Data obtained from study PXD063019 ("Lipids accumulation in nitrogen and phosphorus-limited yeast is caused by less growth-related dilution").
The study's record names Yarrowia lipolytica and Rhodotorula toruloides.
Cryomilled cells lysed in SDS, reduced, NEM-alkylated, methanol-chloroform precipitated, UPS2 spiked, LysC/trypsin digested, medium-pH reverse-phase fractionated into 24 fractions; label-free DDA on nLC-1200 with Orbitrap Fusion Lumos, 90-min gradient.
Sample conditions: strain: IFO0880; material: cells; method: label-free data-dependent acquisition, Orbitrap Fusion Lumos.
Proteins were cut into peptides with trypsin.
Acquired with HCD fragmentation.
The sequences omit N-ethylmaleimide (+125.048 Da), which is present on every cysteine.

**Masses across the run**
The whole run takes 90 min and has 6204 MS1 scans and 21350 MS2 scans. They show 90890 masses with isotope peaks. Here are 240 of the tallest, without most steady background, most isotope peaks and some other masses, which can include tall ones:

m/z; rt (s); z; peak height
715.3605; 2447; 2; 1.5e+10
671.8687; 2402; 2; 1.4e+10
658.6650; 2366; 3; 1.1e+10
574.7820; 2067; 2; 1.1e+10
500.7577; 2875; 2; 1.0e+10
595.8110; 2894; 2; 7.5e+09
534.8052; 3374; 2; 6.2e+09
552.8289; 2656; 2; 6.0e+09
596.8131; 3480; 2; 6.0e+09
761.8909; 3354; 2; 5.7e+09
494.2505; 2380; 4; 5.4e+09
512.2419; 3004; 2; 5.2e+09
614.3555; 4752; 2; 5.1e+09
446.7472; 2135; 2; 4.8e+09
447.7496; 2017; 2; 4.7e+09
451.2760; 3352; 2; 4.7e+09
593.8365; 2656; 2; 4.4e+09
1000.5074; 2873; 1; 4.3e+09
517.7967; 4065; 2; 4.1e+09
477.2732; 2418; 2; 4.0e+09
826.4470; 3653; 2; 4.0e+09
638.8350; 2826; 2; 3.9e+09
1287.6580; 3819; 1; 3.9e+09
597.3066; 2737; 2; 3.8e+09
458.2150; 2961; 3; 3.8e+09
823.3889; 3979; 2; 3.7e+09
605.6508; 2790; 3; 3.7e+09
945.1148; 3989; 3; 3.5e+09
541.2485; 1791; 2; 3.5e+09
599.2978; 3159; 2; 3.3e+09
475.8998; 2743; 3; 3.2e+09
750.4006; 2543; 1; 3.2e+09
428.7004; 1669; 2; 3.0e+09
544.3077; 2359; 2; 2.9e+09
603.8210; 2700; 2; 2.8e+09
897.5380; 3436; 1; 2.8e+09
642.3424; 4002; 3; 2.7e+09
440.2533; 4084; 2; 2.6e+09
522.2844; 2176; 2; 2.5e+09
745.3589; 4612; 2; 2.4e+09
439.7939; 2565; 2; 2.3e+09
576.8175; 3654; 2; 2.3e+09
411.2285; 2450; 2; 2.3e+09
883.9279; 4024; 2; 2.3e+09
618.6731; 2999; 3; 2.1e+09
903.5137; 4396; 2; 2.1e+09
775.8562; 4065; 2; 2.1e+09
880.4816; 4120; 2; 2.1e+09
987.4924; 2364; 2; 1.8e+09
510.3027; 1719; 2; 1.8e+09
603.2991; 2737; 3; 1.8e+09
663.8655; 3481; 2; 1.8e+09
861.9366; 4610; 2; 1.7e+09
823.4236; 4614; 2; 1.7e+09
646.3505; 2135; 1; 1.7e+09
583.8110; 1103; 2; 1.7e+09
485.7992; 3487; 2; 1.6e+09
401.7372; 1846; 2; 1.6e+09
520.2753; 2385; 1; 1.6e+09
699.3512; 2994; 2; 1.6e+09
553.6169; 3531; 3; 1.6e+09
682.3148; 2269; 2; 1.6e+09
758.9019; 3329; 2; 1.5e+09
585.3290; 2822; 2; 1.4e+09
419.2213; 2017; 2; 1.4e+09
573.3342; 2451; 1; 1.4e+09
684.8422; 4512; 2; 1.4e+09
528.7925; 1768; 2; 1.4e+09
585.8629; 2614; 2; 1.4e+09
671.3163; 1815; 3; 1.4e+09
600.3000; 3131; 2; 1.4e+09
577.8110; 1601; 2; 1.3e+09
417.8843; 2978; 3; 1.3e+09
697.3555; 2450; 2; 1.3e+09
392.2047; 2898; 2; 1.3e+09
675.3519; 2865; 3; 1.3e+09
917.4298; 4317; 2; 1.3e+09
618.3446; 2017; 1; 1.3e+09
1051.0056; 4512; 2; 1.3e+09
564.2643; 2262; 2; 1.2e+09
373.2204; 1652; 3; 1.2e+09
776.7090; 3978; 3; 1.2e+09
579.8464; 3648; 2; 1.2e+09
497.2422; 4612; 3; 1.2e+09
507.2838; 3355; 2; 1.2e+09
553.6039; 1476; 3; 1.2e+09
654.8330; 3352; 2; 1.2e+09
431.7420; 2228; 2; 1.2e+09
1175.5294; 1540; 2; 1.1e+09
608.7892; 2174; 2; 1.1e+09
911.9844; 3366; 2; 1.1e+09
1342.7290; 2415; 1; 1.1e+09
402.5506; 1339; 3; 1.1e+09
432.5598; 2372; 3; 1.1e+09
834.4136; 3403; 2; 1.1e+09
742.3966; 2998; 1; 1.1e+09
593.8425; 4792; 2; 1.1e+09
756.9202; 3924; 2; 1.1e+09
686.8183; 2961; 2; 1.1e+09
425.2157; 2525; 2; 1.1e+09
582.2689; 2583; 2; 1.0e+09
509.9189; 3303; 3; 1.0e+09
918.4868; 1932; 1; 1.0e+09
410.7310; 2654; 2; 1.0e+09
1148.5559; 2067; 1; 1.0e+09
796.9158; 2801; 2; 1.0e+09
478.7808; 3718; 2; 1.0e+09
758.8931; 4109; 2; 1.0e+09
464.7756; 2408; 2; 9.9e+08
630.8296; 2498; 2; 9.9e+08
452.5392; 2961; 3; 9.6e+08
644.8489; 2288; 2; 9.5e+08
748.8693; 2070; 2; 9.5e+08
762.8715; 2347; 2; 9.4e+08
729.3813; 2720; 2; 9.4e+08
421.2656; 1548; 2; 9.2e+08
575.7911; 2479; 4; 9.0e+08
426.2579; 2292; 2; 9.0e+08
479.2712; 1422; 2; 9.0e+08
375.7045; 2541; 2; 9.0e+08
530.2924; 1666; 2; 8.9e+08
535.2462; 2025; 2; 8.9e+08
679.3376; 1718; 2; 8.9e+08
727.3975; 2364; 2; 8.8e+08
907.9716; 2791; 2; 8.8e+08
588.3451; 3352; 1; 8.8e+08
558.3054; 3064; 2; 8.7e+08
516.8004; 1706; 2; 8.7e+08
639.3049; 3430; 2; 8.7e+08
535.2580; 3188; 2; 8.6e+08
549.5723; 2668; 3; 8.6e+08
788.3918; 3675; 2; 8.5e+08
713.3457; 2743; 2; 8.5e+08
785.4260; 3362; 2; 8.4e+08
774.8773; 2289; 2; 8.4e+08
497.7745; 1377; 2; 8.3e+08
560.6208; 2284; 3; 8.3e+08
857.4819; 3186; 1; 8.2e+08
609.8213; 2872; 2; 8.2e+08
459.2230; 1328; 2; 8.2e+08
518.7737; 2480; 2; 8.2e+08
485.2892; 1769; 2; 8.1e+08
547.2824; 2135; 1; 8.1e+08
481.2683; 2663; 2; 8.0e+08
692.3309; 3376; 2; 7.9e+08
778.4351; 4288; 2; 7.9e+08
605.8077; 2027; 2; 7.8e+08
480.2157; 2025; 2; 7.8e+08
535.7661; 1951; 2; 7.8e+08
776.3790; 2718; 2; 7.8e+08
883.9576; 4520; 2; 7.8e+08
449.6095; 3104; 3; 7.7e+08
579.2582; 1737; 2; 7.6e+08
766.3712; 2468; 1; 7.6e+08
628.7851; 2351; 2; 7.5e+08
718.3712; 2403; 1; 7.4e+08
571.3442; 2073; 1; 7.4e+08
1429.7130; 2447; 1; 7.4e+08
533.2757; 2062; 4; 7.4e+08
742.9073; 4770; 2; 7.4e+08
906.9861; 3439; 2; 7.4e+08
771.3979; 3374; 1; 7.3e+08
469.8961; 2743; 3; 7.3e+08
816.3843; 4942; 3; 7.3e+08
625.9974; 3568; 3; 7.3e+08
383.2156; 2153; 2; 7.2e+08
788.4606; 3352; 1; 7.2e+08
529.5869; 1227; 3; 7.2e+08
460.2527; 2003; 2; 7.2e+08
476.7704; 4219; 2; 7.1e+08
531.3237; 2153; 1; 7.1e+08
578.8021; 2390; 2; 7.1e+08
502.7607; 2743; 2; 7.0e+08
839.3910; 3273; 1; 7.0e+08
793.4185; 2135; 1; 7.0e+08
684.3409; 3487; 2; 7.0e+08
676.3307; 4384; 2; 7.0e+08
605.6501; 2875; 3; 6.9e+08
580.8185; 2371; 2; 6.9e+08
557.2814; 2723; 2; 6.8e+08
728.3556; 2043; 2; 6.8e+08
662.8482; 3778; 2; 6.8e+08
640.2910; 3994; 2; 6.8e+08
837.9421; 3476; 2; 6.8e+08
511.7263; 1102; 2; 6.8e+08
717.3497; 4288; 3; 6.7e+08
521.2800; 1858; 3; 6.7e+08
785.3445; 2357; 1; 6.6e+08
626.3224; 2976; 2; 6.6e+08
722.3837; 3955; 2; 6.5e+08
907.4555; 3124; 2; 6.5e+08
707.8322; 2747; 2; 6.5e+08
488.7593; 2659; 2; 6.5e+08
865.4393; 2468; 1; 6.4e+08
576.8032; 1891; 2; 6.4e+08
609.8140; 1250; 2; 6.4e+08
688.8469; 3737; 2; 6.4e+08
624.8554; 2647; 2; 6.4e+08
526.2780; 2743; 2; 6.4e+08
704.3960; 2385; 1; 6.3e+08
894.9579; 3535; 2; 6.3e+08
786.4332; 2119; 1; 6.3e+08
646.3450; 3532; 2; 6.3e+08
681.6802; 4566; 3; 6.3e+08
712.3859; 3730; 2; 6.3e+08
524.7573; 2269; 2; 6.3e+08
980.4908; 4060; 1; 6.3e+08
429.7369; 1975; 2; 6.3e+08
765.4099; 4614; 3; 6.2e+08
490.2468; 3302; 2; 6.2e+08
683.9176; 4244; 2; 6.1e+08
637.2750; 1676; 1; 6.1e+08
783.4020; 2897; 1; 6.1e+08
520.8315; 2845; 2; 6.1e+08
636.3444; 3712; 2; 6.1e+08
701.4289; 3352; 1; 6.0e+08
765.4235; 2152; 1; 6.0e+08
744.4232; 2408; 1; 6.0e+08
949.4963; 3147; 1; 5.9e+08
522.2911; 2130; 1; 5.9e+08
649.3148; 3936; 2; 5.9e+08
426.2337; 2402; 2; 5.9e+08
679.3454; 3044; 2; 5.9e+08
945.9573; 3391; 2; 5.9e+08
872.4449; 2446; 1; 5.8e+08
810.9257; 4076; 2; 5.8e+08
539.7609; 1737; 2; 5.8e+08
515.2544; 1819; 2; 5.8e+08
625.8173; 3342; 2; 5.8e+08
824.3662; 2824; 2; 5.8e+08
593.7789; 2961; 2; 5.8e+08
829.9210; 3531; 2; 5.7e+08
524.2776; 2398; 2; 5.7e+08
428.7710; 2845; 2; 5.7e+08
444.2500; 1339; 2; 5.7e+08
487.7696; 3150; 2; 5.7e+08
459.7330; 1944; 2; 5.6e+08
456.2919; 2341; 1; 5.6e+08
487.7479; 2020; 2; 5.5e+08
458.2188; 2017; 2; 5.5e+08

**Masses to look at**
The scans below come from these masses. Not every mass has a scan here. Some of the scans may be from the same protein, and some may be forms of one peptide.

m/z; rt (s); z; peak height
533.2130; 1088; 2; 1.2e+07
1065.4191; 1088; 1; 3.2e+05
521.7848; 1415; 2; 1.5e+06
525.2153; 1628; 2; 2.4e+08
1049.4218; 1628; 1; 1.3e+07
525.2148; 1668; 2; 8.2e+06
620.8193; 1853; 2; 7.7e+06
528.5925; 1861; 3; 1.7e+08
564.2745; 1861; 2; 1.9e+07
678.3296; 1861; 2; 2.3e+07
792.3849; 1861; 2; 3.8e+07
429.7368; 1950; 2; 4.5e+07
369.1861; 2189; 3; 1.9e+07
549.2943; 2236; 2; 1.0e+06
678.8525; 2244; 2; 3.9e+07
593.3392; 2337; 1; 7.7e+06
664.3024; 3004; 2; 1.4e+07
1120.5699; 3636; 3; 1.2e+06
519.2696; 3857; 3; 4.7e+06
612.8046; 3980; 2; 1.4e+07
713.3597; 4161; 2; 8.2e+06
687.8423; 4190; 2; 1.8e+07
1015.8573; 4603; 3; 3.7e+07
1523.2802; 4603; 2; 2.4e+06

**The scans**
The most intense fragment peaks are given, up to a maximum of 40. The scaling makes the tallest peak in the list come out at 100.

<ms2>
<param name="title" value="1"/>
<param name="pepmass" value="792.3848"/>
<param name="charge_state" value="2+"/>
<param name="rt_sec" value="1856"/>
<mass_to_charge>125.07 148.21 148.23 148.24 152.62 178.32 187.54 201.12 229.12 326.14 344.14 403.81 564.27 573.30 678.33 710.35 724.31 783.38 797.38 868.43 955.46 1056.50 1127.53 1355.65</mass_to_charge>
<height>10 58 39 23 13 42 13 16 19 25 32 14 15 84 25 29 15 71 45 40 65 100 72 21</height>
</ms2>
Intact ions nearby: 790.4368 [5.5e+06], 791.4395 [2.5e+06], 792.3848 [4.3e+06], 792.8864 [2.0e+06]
Assigned peaks: 573.30 = y5, 710.35 = y6, 797.38 = y7, 868.43 = y8, 955.46 = y9, 1056.50 = y10, 1127.53 = y11, 564.27 = y11++, 1355.65 = y13, 678.33 = y13++, 229.12 = b2, 344.14 = b3, 326.14 = b3-H2O, 201.12 = a2, 783.38 = parent-H2O++
Proposed sequence: EVDLATSASHPETAR 0.99

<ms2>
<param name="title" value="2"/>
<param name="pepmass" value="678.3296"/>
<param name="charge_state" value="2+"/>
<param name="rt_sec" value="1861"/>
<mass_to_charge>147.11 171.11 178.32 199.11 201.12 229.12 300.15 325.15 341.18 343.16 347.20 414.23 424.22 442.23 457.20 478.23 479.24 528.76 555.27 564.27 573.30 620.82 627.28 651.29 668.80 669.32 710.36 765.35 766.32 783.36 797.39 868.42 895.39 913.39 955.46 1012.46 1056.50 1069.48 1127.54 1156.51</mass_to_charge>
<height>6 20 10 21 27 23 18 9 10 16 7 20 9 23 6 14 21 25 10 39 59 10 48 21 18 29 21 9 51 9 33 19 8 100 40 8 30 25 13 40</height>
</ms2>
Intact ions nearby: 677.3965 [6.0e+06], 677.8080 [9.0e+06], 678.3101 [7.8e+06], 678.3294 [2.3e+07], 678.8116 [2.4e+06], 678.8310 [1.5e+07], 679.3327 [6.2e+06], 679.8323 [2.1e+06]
Compared with scan 1, the neutral mass is about 228.11 Da lighter. The two peak together, so the shorter may have broken off the longer in the ion source. Shared peaks include scan 1's y5, y6, y7, y8, y9, y10, y11 and y11++.
Assigned peaks: 347.20 = y3, 573.30 = y5, 710.36 = y6, 797.39 = y7, 868.42 = y8, 955.46 = y9, 478.23 = y9++, 1056.50 = y10, 528.76 = y10++, 1127.54 = y11, 564.27 = y11++, 620.82 = y12++, 229.12 = b2, 300.15 = b3, 783.36 = b8, 555.27 = y11-H2O++, 765.35 = b8-H2O, 201.12 = a2, 669.32 = parent-H2O++
Proposed sequence: DLATSASHPETAR 0.99

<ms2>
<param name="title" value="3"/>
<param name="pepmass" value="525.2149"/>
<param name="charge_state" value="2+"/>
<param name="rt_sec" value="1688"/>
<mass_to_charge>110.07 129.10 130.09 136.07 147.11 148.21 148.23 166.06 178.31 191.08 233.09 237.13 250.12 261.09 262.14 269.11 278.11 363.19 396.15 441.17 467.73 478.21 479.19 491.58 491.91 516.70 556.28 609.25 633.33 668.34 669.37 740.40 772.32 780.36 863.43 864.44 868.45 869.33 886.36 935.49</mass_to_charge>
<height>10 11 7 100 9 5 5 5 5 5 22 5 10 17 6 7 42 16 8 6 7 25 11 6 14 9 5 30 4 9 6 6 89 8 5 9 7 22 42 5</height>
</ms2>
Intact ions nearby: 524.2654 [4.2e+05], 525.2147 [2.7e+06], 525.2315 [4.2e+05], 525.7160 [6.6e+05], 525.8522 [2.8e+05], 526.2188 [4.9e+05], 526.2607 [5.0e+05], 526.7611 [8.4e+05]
Assigned peaks: 147.11 = y1, 262.14 = y2, 363.19 = y3, 478.21 = y4, 609.25 = y5, 772.32 = y6, 886.36 = y7, 278.11 = b2, 441.17 = b3, 129.10 = y1-H2O, 130.09 = y1-NH3, 869.33 = y7-NH3, 261.09 = b2-NH3, 250.12 = a2, 516.70 = parent-NH3++, 136.07 = immonium Y
Proposed sequence: YNYMDTDK 0.99

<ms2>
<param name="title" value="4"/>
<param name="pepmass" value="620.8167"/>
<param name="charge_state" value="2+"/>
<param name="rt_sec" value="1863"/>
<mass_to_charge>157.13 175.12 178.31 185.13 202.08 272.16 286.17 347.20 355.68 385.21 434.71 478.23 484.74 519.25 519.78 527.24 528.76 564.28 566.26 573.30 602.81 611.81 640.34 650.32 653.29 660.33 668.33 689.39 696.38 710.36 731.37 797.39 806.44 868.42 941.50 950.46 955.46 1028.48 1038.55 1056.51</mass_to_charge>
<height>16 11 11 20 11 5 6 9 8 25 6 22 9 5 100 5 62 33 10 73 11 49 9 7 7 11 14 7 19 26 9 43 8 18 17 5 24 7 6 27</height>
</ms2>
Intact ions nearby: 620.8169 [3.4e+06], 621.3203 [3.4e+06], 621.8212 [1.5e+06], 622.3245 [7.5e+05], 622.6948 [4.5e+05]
Against scan 2, the neutral mass is about 115.03 Da lighter. The peaks in common include that scan's y6, y7, y8, y9, y9++, y10, y10++ and y11++. Shifted by that mass: scan 2's b3 to 185.13 (b2 here), b8 to 668.33 (b7 here).
Assigned peaks: 175.12 = y1, 347.20 = y3, 573.30 = y5, 710.36 = y6, 355.68 = y6++, 797.39 = y7, 868.42 = y8, 434.71 = y8++, 955.46 = y9, 478.23 = y9++, 1056.51 = y10, 528.76 = y10++, 564.28 = y11++, 185.13 = b2, 286.17 = b3, 668.33 = b7, 650.32 = b7-H2O, 157.13 = a2, 640.34 = a7, 611.81 = parent-H2O++
Proposed sequence: LATSASHPETAR 0.99

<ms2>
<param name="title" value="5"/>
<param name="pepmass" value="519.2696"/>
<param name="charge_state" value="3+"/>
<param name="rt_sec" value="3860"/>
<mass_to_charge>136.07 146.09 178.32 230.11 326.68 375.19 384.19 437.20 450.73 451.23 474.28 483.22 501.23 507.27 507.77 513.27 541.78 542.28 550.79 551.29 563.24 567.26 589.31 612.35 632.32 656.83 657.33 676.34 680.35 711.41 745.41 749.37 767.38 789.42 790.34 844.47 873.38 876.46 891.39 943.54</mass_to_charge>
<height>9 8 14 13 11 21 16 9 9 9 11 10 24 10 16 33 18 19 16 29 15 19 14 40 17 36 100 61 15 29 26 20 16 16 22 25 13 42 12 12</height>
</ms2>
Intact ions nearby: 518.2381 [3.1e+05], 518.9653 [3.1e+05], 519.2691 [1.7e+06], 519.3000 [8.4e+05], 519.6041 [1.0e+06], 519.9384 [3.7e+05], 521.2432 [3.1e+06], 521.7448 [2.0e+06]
Assigned peaks: 474.28 = y3, 589.31 = y4, 676.34 = y5, 789.42 = y6, 876.46 = y7, 567.26 = b5, 680.35 = b6, 767.38 = b7, 384.19 = b7++, 749.37 = b7-H2O, 375.19 = b7-H2O++
Proposed sequence: RHGDTLSLSDLWR 0.99

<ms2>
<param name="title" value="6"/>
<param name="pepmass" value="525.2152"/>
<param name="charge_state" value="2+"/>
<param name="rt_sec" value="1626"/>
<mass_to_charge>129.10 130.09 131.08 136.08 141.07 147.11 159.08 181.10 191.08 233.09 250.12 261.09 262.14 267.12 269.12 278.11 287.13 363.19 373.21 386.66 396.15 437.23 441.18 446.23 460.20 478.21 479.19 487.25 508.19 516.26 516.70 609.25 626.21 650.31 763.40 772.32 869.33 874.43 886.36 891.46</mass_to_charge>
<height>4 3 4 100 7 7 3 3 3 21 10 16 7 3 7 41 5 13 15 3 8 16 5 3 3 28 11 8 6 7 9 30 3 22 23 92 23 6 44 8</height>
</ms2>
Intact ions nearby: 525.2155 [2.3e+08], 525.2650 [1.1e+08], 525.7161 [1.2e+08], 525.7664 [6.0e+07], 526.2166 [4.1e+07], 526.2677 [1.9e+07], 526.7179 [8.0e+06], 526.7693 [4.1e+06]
The same precursor as scan 3. Recurring here: scan 3's b3, y1, y2, y3, y4, y5, y6 and y7.
Assigned peaks: 147.11 = y1, 262.14 = y2, 363.19 = y3, 478.21 = y4, 609.25 = y5, 772.32 = y6, 386.66 = y6++, 886.36 = y7, 278.11 = b2, 441.18 = b3, 129.10 = y1-H2O, 130.09 = y1-NH3, 460.20 = y4-H2O, 869.33 = y7-NH3, 261.09 = b2-NH3, 250.12 = a2, 516.70 = parent-NH3++, 136.08 = immonium Y
Proposed sequence: YNYMDTDK 0.99
Likely interfering peptide: GTQIYNPEK (2+, m/z 525.27): 159.08 = b2, 287.13 = b3, 373.21 = y3, 487.25 = y4, 650.31 = y5, 763.40 = y6, 891.46 = y7

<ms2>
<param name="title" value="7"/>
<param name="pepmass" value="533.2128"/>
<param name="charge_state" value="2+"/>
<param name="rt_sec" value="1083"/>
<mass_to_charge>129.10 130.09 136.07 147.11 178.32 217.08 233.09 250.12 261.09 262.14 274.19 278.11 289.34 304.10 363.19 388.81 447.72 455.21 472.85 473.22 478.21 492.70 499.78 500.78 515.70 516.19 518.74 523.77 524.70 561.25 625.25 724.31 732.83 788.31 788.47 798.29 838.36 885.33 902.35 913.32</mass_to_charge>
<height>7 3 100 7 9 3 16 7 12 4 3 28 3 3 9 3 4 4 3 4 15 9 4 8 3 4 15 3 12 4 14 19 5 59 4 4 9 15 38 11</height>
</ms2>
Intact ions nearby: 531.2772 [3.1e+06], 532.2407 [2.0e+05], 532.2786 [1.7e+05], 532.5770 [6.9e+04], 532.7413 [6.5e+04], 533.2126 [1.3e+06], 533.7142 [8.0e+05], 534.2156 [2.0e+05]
Against scan 6, this peptide measures about 16.00 Da heavier. Recurring here: scan 6's b2, y1, y2, y3 and y4. Shifted by that mass: that scan's y5 to 625.25, y6 to 788.31, y7 to 902.35.
Assigned peaks: 147.11 = y1, 262.14 = y2, 363.19 = y3, 478.21 = y4, 625.25 = y5, 788.31 = y6, 902.35 = y7, 278.11 = b2, 129.10 = y1-H2O, 130.09 = y1-NH3, 561.25 = y5-CH4SO, 724.31 = y6-CH4SO, 838.36 = y7-CH4SO, 885.33 = y7-NH3, 261.09 = b2-NH3, 250.12 = a2, 524.70 = parent-NH3++, 217.08 = int(DT), 136.07 = immonium Y
Proposed sequence: YNYM(+15.99)DTDK 0.99

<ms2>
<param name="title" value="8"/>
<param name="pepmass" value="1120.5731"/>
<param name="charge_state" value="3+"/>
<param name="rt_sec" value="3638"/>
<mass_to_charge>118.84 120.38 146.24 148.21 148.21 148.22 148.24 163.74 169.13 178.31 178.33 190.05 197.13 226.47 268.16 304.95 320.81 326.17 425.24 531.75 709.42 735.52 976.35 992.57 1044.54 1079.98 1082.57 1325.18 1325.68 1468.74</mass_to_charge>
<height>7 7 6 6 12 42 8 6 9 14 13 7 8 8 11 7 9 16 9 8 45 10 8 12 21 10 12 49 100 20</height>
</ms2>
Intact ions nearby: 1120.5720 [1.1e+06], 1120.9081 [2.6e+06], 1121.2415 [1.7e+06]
Assigned peaks: 709.42 = y7, 992.57 = y10, 1082.57 = y22++, 1325.18 = y27++, 1044.54 = y32+++, 326.17 = b3, 425.24 = b4, 268.16 = int(PVA), 1325.68 = y27++ 13C
Proposed sequence: DLPVASQPESTASPAPHPAEVSAQPSVPPALPSK 0.60 or another sequence or form 0.40

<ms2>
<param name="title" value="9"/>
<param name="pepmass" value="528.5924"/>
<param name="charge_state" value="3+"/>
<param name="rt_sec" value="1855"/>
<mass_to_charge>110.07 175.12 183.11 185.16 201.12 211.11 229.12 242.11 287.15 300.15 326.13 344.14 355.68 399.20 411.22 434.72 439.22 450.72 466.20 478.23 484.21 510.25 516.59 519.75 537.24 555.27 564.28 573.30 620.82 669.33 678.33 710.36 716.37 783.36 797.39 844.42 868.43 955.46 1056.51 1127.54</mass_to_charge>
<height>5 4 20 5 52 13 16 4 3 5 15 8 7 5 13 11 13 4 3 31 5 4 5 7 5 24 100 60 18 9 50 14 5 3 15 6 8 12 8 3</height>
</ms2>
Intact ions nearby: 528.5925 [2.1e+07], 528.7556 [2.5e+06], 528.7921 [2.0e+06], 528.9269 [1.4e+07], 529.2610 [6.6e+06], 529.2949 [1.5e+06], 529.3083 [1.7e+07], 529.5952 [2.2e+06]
The same neutral mass as scan 1, in a different charge state and at about the same time. The peaks in common include scan 1's y6, y7, y8, y9, y10, y11, y11++ and y13++.
Assigned peaks: 175.12 = y1, 573.30 = y5, 287.15 = y5++, 710.36 = y6, 355.68 = y6++, 797.39 = y7, 399.20 = y7++, 868.43 = y8, 434.72 = y8++, 955.46 = y9, 478.23 = y9++, 1056.51 = y10, 1127.54 = y11, 564.28 = y11++, 620.82 = y12++, 678.33 = y13++, 229.12 = b2, 344.14 = b3, 519.75 = y10-H2O++, 555.27 = y11-H2O++, 669.33 = y13-H2O++, 211.11 = b2-H2O, 326.13 = b3-H2O, 439.22 = b4-H2O, 510.25 = b5-H2O, 201.12 = a2, 300.15 = int(DLA), 110.07 = immonium H
Proposed sequence: EVDLATSASHPETAR 0.99

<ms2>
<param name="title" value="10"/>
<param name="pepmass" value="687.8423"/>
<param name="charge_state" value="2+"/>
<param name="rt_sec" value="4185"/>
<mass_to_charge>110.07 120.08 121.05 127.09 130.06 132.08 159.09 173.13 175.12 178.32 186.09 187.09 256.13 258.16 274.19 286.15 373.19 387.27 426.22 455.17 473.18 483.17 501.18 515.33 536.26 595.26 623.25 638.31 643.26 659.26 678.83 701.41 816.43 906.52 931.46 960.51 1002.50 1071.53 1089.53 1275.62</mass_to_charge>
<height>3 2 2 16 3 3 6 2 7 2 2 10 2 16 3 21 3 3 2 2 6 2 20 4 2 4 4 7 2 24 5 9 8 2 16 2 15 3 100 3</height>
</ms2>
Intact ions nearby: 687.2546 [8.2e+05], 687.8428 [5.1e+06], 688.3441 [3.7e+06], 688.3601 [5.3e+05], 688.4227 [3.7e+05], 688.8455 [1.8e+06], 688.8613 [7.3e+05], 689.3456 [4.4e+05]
Assigned peaks: 175.12 = y1, 274.19 = y2, 387.27 = y3, 515.33 = y4, 701.41 = y5, 816.43 = y6, 931.46 = y7, 1002.50 = y8, 1089.53 = y9, 1275.62 = y10, 638.31 = y10++, 286.15 = b2, 373.19 = b3, 536.26 = y9-H2O++, 426.22 = b4-H2O, 258.16 = a2, 678.83 = parent-H2O++, 159.09 = immonium W
Proposed sequence: VWSADDWQLVR 0.99

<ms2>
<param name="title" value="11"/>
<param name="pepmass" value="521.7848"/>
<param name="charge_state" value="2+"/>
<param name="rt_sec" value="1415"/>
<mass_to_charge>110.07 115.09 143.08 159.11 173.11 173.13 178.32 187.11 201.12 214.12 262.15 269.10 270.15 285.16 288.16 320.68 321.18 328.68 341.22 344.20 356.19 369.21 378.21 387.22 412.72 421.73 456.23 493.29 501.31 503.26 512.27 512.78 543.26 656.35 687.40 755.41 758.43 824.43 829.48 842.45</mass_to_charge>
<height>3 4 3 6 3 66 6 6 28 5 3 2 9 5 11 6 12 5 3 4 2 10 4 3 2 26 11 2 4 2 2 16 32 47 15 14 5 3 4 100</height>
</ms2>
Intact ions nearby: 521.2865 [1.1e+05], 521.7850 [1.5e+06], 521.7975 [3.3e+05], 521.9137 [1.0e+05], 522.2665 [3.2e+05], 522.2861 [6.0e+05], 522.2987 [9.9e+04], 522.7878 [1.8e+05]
Assigned peaks: 262.15 = y2, 456.23 = y4, 543.26 = y5, 656.35 = y6, 328.68 = y6++, 755.41 = y7, 378.21 = y7++, 842.45 = y8, 421.73 = y8++, 201.12 = b2, 288.16 = b3, 387.22 = b4, 270.15 = b3-H2O, 369.21 = b4-H2O, 173.13 = a2, 512.78 = parent-H2O++, 159.11 = int(VS-CO), 187.11 = int(VS), 110.07 = immonium H
Proposed sequence: TVSVLSGHSR 0.99

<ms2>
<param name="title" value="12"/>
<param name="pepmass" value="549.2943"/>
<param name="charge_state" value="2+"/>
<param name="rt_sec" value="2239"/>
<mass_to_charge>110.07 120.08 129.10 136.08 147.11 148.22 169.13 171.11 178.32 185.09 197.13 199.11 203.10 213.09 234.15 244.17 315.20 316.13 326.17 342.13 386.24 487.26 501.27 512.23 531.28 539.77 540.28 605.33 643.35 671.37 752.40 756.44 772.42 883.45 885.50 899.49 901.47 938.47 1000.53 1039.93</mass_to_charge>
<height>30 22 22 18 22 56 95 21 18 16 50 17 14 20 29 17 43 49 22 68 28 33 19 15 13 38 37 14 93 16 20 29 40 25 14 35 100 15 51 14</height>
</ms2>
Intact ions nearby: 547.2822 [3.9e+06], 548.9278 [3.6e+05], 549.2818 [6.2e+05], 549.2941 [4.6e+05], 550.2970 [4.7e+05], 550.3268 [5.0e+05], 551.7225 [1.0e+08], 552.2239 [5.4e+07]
Assigned peaks: 147.11 = y1, 315.20 = y3, 386.24 = y4, 501.27 = y5, 671.37 = y7, 772.42 = y8, 901.47 = y9, 1000.53 = y10, 197.13 = b2, 326.17 = b3, 129.10 = y1-H2O, 883.45 = y9-H2O, 169.13 = a2, 171.11 = int(AV)
Proposed sequence: PVETAVDAPAK 0.99

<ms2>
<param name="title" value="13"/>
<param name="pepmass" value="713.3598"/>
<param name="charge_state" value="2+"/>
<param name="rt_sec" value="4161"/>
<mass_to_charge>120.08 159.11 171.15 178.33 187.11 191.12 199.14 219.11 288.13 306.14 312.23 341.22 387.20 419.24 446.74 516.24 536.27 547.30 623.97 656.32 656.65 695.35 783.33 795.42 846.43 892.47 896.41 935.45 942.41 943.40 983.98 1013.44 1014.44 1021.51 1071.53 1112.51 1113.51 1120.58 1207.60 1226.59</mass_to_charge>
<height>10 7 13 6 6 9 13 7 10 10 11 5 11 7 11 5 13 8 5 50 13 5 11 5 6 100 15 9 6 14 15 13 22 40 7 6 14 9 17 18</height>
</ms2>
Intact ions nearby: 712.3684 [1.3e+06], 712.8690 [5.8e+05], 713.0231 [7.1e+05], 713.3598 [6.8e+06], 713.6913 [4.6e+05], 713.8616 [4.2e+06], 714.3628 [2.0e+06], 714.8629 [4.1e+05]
Assigned peaks: 419.24 = y3, 547.30 = y5, 795.42 = y7, 892.47 = y8, 446.74 = y8++, 1021.51 = y9, 1120.58 = y10, 1207.60 = y11, 219.11 = b2, 306.14 = b3, 288.13 = b3-H2O, 387.20 = b4-H2O, 516.24 = b5-H2O, 191.12 = a2, 159.11 = int(SV-CO), 187.11 = int(SV), 120.08 = immonium F
Proposed sequence: FASVEPTFGAPFR 0.99
Likely interfering peptide: VVLVAYVDESDSK (2+, m/z 712.37): 199.14 = b2, 312.23 = b3, 942.41 = y8, 1013.44 = y9, 1112.51 = y10

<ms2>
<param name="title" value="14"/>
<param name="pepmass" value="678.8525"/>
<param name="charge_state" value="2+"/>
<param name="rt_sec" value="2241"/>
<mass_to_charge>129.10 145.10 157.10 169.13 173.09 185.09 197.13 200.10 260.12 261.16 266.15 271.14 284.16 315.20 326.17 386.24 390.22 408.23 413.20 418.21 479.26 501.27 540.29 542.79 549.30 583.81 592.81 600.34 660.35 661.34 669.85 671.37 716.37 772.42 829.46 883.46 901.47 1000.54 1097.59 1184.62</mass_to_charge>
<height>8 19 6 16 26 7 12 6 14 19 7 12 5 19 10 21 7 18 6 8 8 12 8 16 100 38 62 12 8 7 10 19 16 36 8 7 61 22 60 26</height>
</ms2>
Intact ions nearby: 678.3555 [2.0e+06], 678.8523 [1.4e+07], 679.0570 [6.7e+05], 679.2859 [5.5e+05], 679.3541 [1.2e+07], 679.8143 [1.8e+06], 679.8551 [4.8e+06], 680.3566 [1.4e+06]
Compared with scan 12, the neutral mass is about 259.12 Da heavier. Recurring here: scan 12's y3, y4, y5, y7, y8, y9 and y10.
Assigned peaks: 315.20 = y3, 386.24 = y4, 501.27 = y5, 600.34 = y6, 671.37 = y7, 772.42 = y8, 901.47 = y9, 1000.54 = y10, 1097.59 = y11, 549.30 = y11++, 1184.62 = y12, 592.81 = y12++, 173.09 = b2, 260.12 = b3, 129.10 = y1-H2O, 883.46 = y9-H2O, 540.29 = y11-H2O++, 583.81 = y12-H2O++, 145.10 = a2, 669.85 = parent-H2O++, 157.10 = int(SP-CO), 169.13 = int(PV-CO), 185.09 = int(SP), 197.13 = int(PV), 266.15 = int(SPV-H2O), 284.16 = int(SPV), 326.17 = int(PVE), 413.20 = int(SPVE)
Proposed sequence: TASPVETAVDAPAK 0.99

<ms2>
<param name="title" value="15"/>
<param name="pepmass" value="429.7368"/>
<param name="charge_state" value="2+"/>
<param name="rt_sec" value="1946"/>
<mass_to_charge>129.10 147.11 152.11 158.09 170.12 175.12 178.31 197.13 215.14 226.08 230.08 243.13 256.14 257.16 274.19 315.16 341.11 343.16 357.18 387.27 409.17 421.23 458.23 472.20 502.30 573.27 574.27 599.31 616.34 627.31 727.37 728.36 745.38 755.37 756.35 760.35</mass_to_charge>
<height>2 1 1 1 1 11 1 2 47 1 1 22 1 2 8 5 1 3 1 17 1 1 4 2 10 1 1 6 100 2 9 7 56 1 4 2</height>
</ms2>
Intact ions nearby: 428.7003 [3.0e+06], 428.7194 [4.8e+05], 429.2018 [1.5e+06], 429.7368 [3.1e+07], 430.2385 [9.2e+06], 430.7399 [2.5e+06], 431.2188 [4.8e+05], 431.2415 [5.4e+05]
Assigned peaks: 175.12 = y1, 274.19 = y2, 387.27 = y3, 502.30 = y4, 616.34 = y5, 745.38 = y6, 243.13 = b2, 357.18 = b3, 472.20 = b4, 158.09 = y1-NH3, 257.16 = y2-NH3, 599.31 = y5-NH3, 727.37 = y6-H2O, 728.36 = y6-NH3, 215.14 = a2, 421.23 = parent-NH3++, 230.08 = int(ND), 343.16 = int(NDL)
Proposed sequence: LENDLVR 0.99

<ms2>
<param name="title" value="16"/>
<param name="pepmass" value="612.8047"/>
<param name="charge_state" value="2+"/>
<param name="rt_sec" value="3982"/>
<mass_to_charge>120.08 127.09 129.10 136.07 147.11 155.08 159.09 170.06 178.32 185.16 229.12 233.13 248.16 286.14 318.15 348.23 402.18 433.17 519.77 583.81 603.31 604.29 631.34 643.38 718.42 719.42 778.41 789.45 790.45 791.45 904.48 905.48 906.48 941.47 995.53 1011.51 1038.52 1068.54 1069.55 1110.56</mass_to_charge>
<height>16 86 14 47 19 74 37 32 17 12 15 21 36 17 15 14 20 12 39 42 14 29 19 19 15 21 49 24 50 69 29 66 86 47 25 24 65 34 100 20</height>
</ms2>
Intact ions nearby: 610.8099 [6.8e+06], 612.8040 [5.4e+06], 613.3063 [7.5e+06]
Assigned peaks: 147.11 = y1, 631.34 = y5, 778.41 = y6, 941.47 = y7, 1038.52 = y8, 519.77 = y8++, 129.10 = y1-H2O, 604.29 = parent-NH3++, 120.08 = immonium F, 136.07 = immonium Y, 159.09 = immonium W
Proposed sequence: WPYFLENQK 0.95

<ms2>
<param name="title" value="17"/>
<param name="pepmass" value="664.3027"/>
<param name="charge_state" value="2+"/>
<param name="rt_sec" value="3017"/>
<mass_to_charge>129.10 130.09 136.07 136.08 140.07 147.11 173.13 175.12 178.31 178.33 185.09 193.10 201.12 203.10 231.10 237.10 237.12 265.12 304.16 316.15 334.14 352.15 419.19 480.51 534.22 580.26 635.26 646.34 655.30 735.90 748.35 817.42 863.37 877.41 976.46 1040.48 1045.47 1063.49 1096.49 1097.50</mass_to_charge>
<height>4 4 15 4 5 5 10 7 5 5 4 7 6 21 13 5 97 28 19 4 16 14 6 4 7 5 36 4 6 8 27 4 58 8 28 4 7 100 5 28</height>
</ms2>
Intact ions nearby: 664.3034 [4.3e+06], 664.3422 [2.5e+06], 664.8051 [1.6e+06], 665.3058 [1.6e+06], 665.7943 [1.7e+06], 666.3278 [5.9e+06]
Assigned peaks: 175.12 = y1, 304.16 = y2, 419.19 = y3, 534.22 = y4, 635.26 = y5, 748.35 = y6, 863.37 = y7, 976.46 = y8, 1063.49 = y9, 265.12 = b2, 352.15 = b3, 580.26 = b5, 1045.47 = y9-H2O, 334.14 = b3-H2O, 237.12 = a2, 655.30 = parent-H2O++, 173.13 = int(SL-CO), 201.12 = int(SL), 316.15 = int(SLD), 136.07 = immonium Y
Proposed sequence: TYSLDITDDER 0.99

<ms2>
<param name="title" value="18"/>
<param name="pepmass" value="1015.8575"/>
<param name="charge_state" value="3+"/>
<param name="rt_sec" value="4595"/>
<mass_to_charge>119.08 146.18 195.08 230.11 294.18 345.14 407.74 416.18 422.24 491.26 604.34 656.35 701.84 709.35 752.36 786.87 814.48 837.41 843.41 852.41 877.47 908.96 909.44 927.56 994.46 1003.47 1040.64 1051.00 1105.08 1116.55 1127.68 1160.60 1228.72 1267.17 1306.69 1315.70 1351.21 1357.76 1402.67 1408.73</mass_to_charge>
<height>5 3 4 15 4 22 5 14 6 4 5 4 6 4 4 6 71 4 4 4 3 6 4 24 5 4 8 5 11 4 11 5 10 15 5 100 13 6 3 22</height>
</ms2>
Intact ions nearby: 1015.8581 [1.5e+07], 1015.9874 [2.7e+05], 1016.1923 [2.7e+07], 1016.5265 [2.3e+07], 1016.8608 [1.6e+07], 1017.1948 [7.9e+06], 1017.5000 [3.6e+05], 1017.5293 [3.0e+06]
Assigned peaks: 491.26 = y4, 604.34 = y5, 814.48 = y7, 407.74 = y7++, 927.56 = y8, 1040.64 = y9, 1127.68 = y10, 1228.72 = y11, 1357.76 = y12, 1105.08 = y20++, 1267.17 = y23++, 1315.70 = y24++, 1351.21 = y25++, 1408.73 = y26++, 230.11 = b2, 345.14 = b3, 416.18 = b4, 709.35 = b7, 837.41 = b8, 1003.47 = b19++, 1116.55 = b21++, 1160.60 = y21-NH3++, 1306.69 = y24-H2O++, 994.46 = b19-H2O++, 1051.00 = b20-H2O++, 294.18 = int(PPV), 422.24 = int(PPVQ), 656.35 = int(PPVQPH)
Proposed sequence: TQDAPPVQPHPFQSSAETSILPIITSQR 0.98

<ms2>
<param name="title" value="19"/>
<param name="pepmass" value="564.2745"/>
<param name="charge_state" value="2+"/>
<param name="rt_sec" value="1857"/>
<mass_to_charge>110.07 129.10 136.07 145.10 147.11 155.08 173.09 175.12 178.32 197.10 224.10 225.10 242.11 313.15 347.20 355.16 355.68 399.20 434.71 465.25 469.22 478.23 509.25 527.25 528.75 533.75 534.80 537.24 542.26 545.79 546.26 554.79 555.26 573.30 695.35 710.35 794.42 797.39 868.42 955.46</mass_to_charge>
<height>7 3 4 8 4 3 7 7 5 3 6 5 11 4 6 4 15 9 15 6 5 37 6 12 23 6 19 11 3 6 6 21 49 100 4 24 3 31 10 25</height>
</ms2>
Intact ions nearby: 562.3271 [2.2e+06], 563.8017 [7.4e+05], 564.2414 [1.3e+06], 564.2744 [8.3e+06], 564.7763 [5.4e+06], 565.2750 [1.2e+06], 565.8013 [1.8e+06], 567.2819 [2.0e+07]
Compared with scan 4, the neutral mass is about 113.08 Da lighter. Recurring here: scan 4's y6, y6++, y7, y8, y8++, y9, y9++ and y10++. Shifted by that mass: scan 4's b3 to 173.09 (b2 here).
Assigned peaks: 175.12 = y1, 347.20 = y3, 573.30 = y5, 710.35 = y6, 355.68 = y6++, 797.39 = y7, 399.20 = y7++, 868.42 = y8, 434.71 = y8++, 955.46 = y9, 478.23 = y9++, 528.75 = y10++, 173.09 = b2, 469.22 = y9-H2O++, 155.08 = b2-H2O, 242.11 = b3-H2O, 313.15 = b4-H2O, 537.24 = b6-H2O, 145.10 = a2, 555.26 = parent-H2O++, 197.10 = int(SH-CO), 225.10 = int(SH), 110.07 = immonium H
Proposed sequence: ATSASHPETAR 0.99

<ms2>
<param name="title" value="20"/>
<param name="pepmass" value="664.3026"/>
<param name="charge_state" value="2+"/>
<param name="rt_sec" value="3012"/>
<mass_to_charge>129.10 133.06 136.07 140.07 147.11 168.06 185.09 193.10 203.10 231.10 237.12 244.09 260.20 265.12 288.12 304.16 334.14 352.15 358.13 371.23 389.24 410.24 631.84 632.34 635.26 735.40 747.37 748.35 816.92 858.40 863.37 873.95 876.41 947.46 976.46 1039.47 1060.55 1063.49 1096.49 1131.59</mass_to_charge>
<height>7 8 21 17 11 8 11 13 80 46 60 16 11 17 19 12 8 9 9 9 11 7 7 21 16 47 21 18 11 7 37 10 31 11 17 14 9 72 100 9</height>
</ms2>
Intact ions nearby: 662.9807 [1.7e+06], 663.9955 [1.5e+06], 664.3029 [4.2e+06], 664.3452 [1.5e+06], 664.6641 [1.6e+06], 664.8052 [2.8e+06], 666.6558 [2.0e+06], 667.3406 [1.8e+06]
Same precursor as scan 17 and at about the same time. Shared peaks include scan 17's b2, b3, y2, y5, y6, y7, y8 and y9.
Assigned peaks: 304.16 = y2, 635.26 = y5, 748.35 = y6, 863.37 = y7, 976.46 = y8, 1063.49 = y9, 265.12 = b2, 352.15 = b3, 334.14 = b3-H2O, 237.12 = a2, 136.07 = immonium Y
Proposed sequence: TYSLDITDDER 0.99

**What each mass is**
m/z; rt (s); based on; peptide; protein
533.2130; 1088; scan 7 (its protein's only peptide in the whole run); YNYM(+15.99)DTDK; Mitochondrial pyruvate carrier (A0A511K7T6) (rests on one peptide)
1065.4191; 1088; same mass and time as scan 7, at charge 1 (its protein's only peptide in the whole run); YNYM(+15.99)DTDK; Mitochondrial pyruvate carrier (A0A511K7T6) (rests on one peptide)
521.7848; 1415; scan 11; TVSVLSGHSR; U4/U6 snRNP-specific spliceosomal protein (A0A2S9ZX13)
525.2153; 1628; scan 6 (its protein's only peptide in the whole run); YNYMDTDK; Mitochondrial pyruvate carrier (A0A511K7T6) (rests on one peptide)
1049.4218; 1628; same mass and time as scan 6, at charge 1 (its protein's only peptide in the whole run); YNYMDTDK; Mitochondrial pyruvate carrier (A0A511K7T6) (rests on one peptide)
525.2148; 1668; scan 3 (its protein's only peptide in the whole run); YNYMDTDK; Mitochondrial pyruvate carrier (A0A511K7T6) (rests on one peptide)
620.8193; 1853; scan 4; LATSASHPETAR; U4/U6 snRNP-specific spliceosomal protein (A0A2S9ZX13)
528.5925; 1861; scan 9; EVDLATSASHPETAR; U4/U6 snRNP-specific spliceosomal protein (A0A2S9ZX13)
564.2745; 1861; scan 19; ATSASHPETAR; U4/U6 snRNP-specific spliceosomal protein (A0A2S9ZX13)
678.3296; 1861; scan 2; DLATSASHPETAR; U4/U6 snRNP-specific spliceosomal protein (A0A2S9ZX13)
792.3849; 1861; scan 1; EVDLATSASHPETAR; U4/U6 snRNP-specific spliceosomal protein (A0A2S9ZX13)
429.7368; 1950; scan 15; LENDLVR; Protein CASP (A0A2T0ADS4)
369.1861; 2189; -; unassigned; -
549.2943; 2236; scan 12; PVETAVDAPAK; Afadin-and alpha-actinin-Binding-domain containing protein (A0A2T0AFN2)
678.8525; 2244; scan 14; TASPVETAVDAPAK; Afadin-and alpha-actinin-Binding-domain containing protein (A0A2T0AFN2)
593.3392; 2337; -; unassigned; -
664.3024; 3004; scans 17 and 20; TYSLDITDDER; Uncharacterized protein (A0A2T0AFX5)
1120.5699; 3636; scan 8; DLPVASQPESTASPAPHPAEVSAQPSVPPALPSK (uncertain); BY PROTMAP: gi|342321213|gb|EGU13148.1| Proteophosphoglycan ppg4 [Rhodotorula glutinis ATCC 204091] (A0A0K3CSB3), if the peptide is right
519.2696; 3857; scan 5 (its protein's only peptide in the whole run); RHGDTLSLSDLWR; Small RNA 2'-O-methyltransferase (A0A0K3CPK1) (rests on one peptide)
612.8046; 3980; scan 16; WPYFLENQK; BY PROTMAP: gi|342321213|gb|EGU13148.1| Proteophosphoglycan ppg4 [Rhodotorula glutinis ATCC 204091] (A0A0K3CSB3)
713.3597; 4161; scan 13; FASVEPTFGAPFR; Uncharacterized protein (A0A2T0AFX5)
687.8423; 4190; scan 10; VWSADDWQLVR; U4/U6 snRNP-specific spliceosomal protein (A0A2S9ZX13)
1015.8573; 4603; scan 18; TQDAPPVQPHPFQSSAETSILPIITSQR; Protein CASP (A0A2T0ADS4)
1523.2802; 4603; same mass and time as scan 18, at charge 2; TQDAPPVQPHPFQSSAETSILPIITSQR; Protein CASP (A0A2T0ADS4)

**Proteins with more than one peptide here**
- Scans 1, 2, 4, 9, 10, 11 and 19: 6 peptides of U4/U6 snRNP-specific spliceosomal protein (AAT19DRAFT_11524, A0A2S9ZX13). These scans cover residues 15-29, 347-356 and 480-490 of its 532 residues.
- Scans 12 and 14: 2 peptides of Afadin-and alpha-actinin-Binding-domain containing protein (AAT19DRAFT_12212, A0A2T0AFN2). These scans cover residues 453-466 of its 661 residues.
- Scans 13, 17 and 20: 2 peptides of Uncharacterized protein (AAT19DRAFT_12313, A0A2T0AFX5). These scans cover residues 196-206 and 878-890 of its 1046 residues.
- Scans 15 and 18: 2 peptides of Protein CASP (AAT19DRAFT_13170, A0A2T0ADS4). These scans cover residues 458-464 and 498-525 of its 682 residues.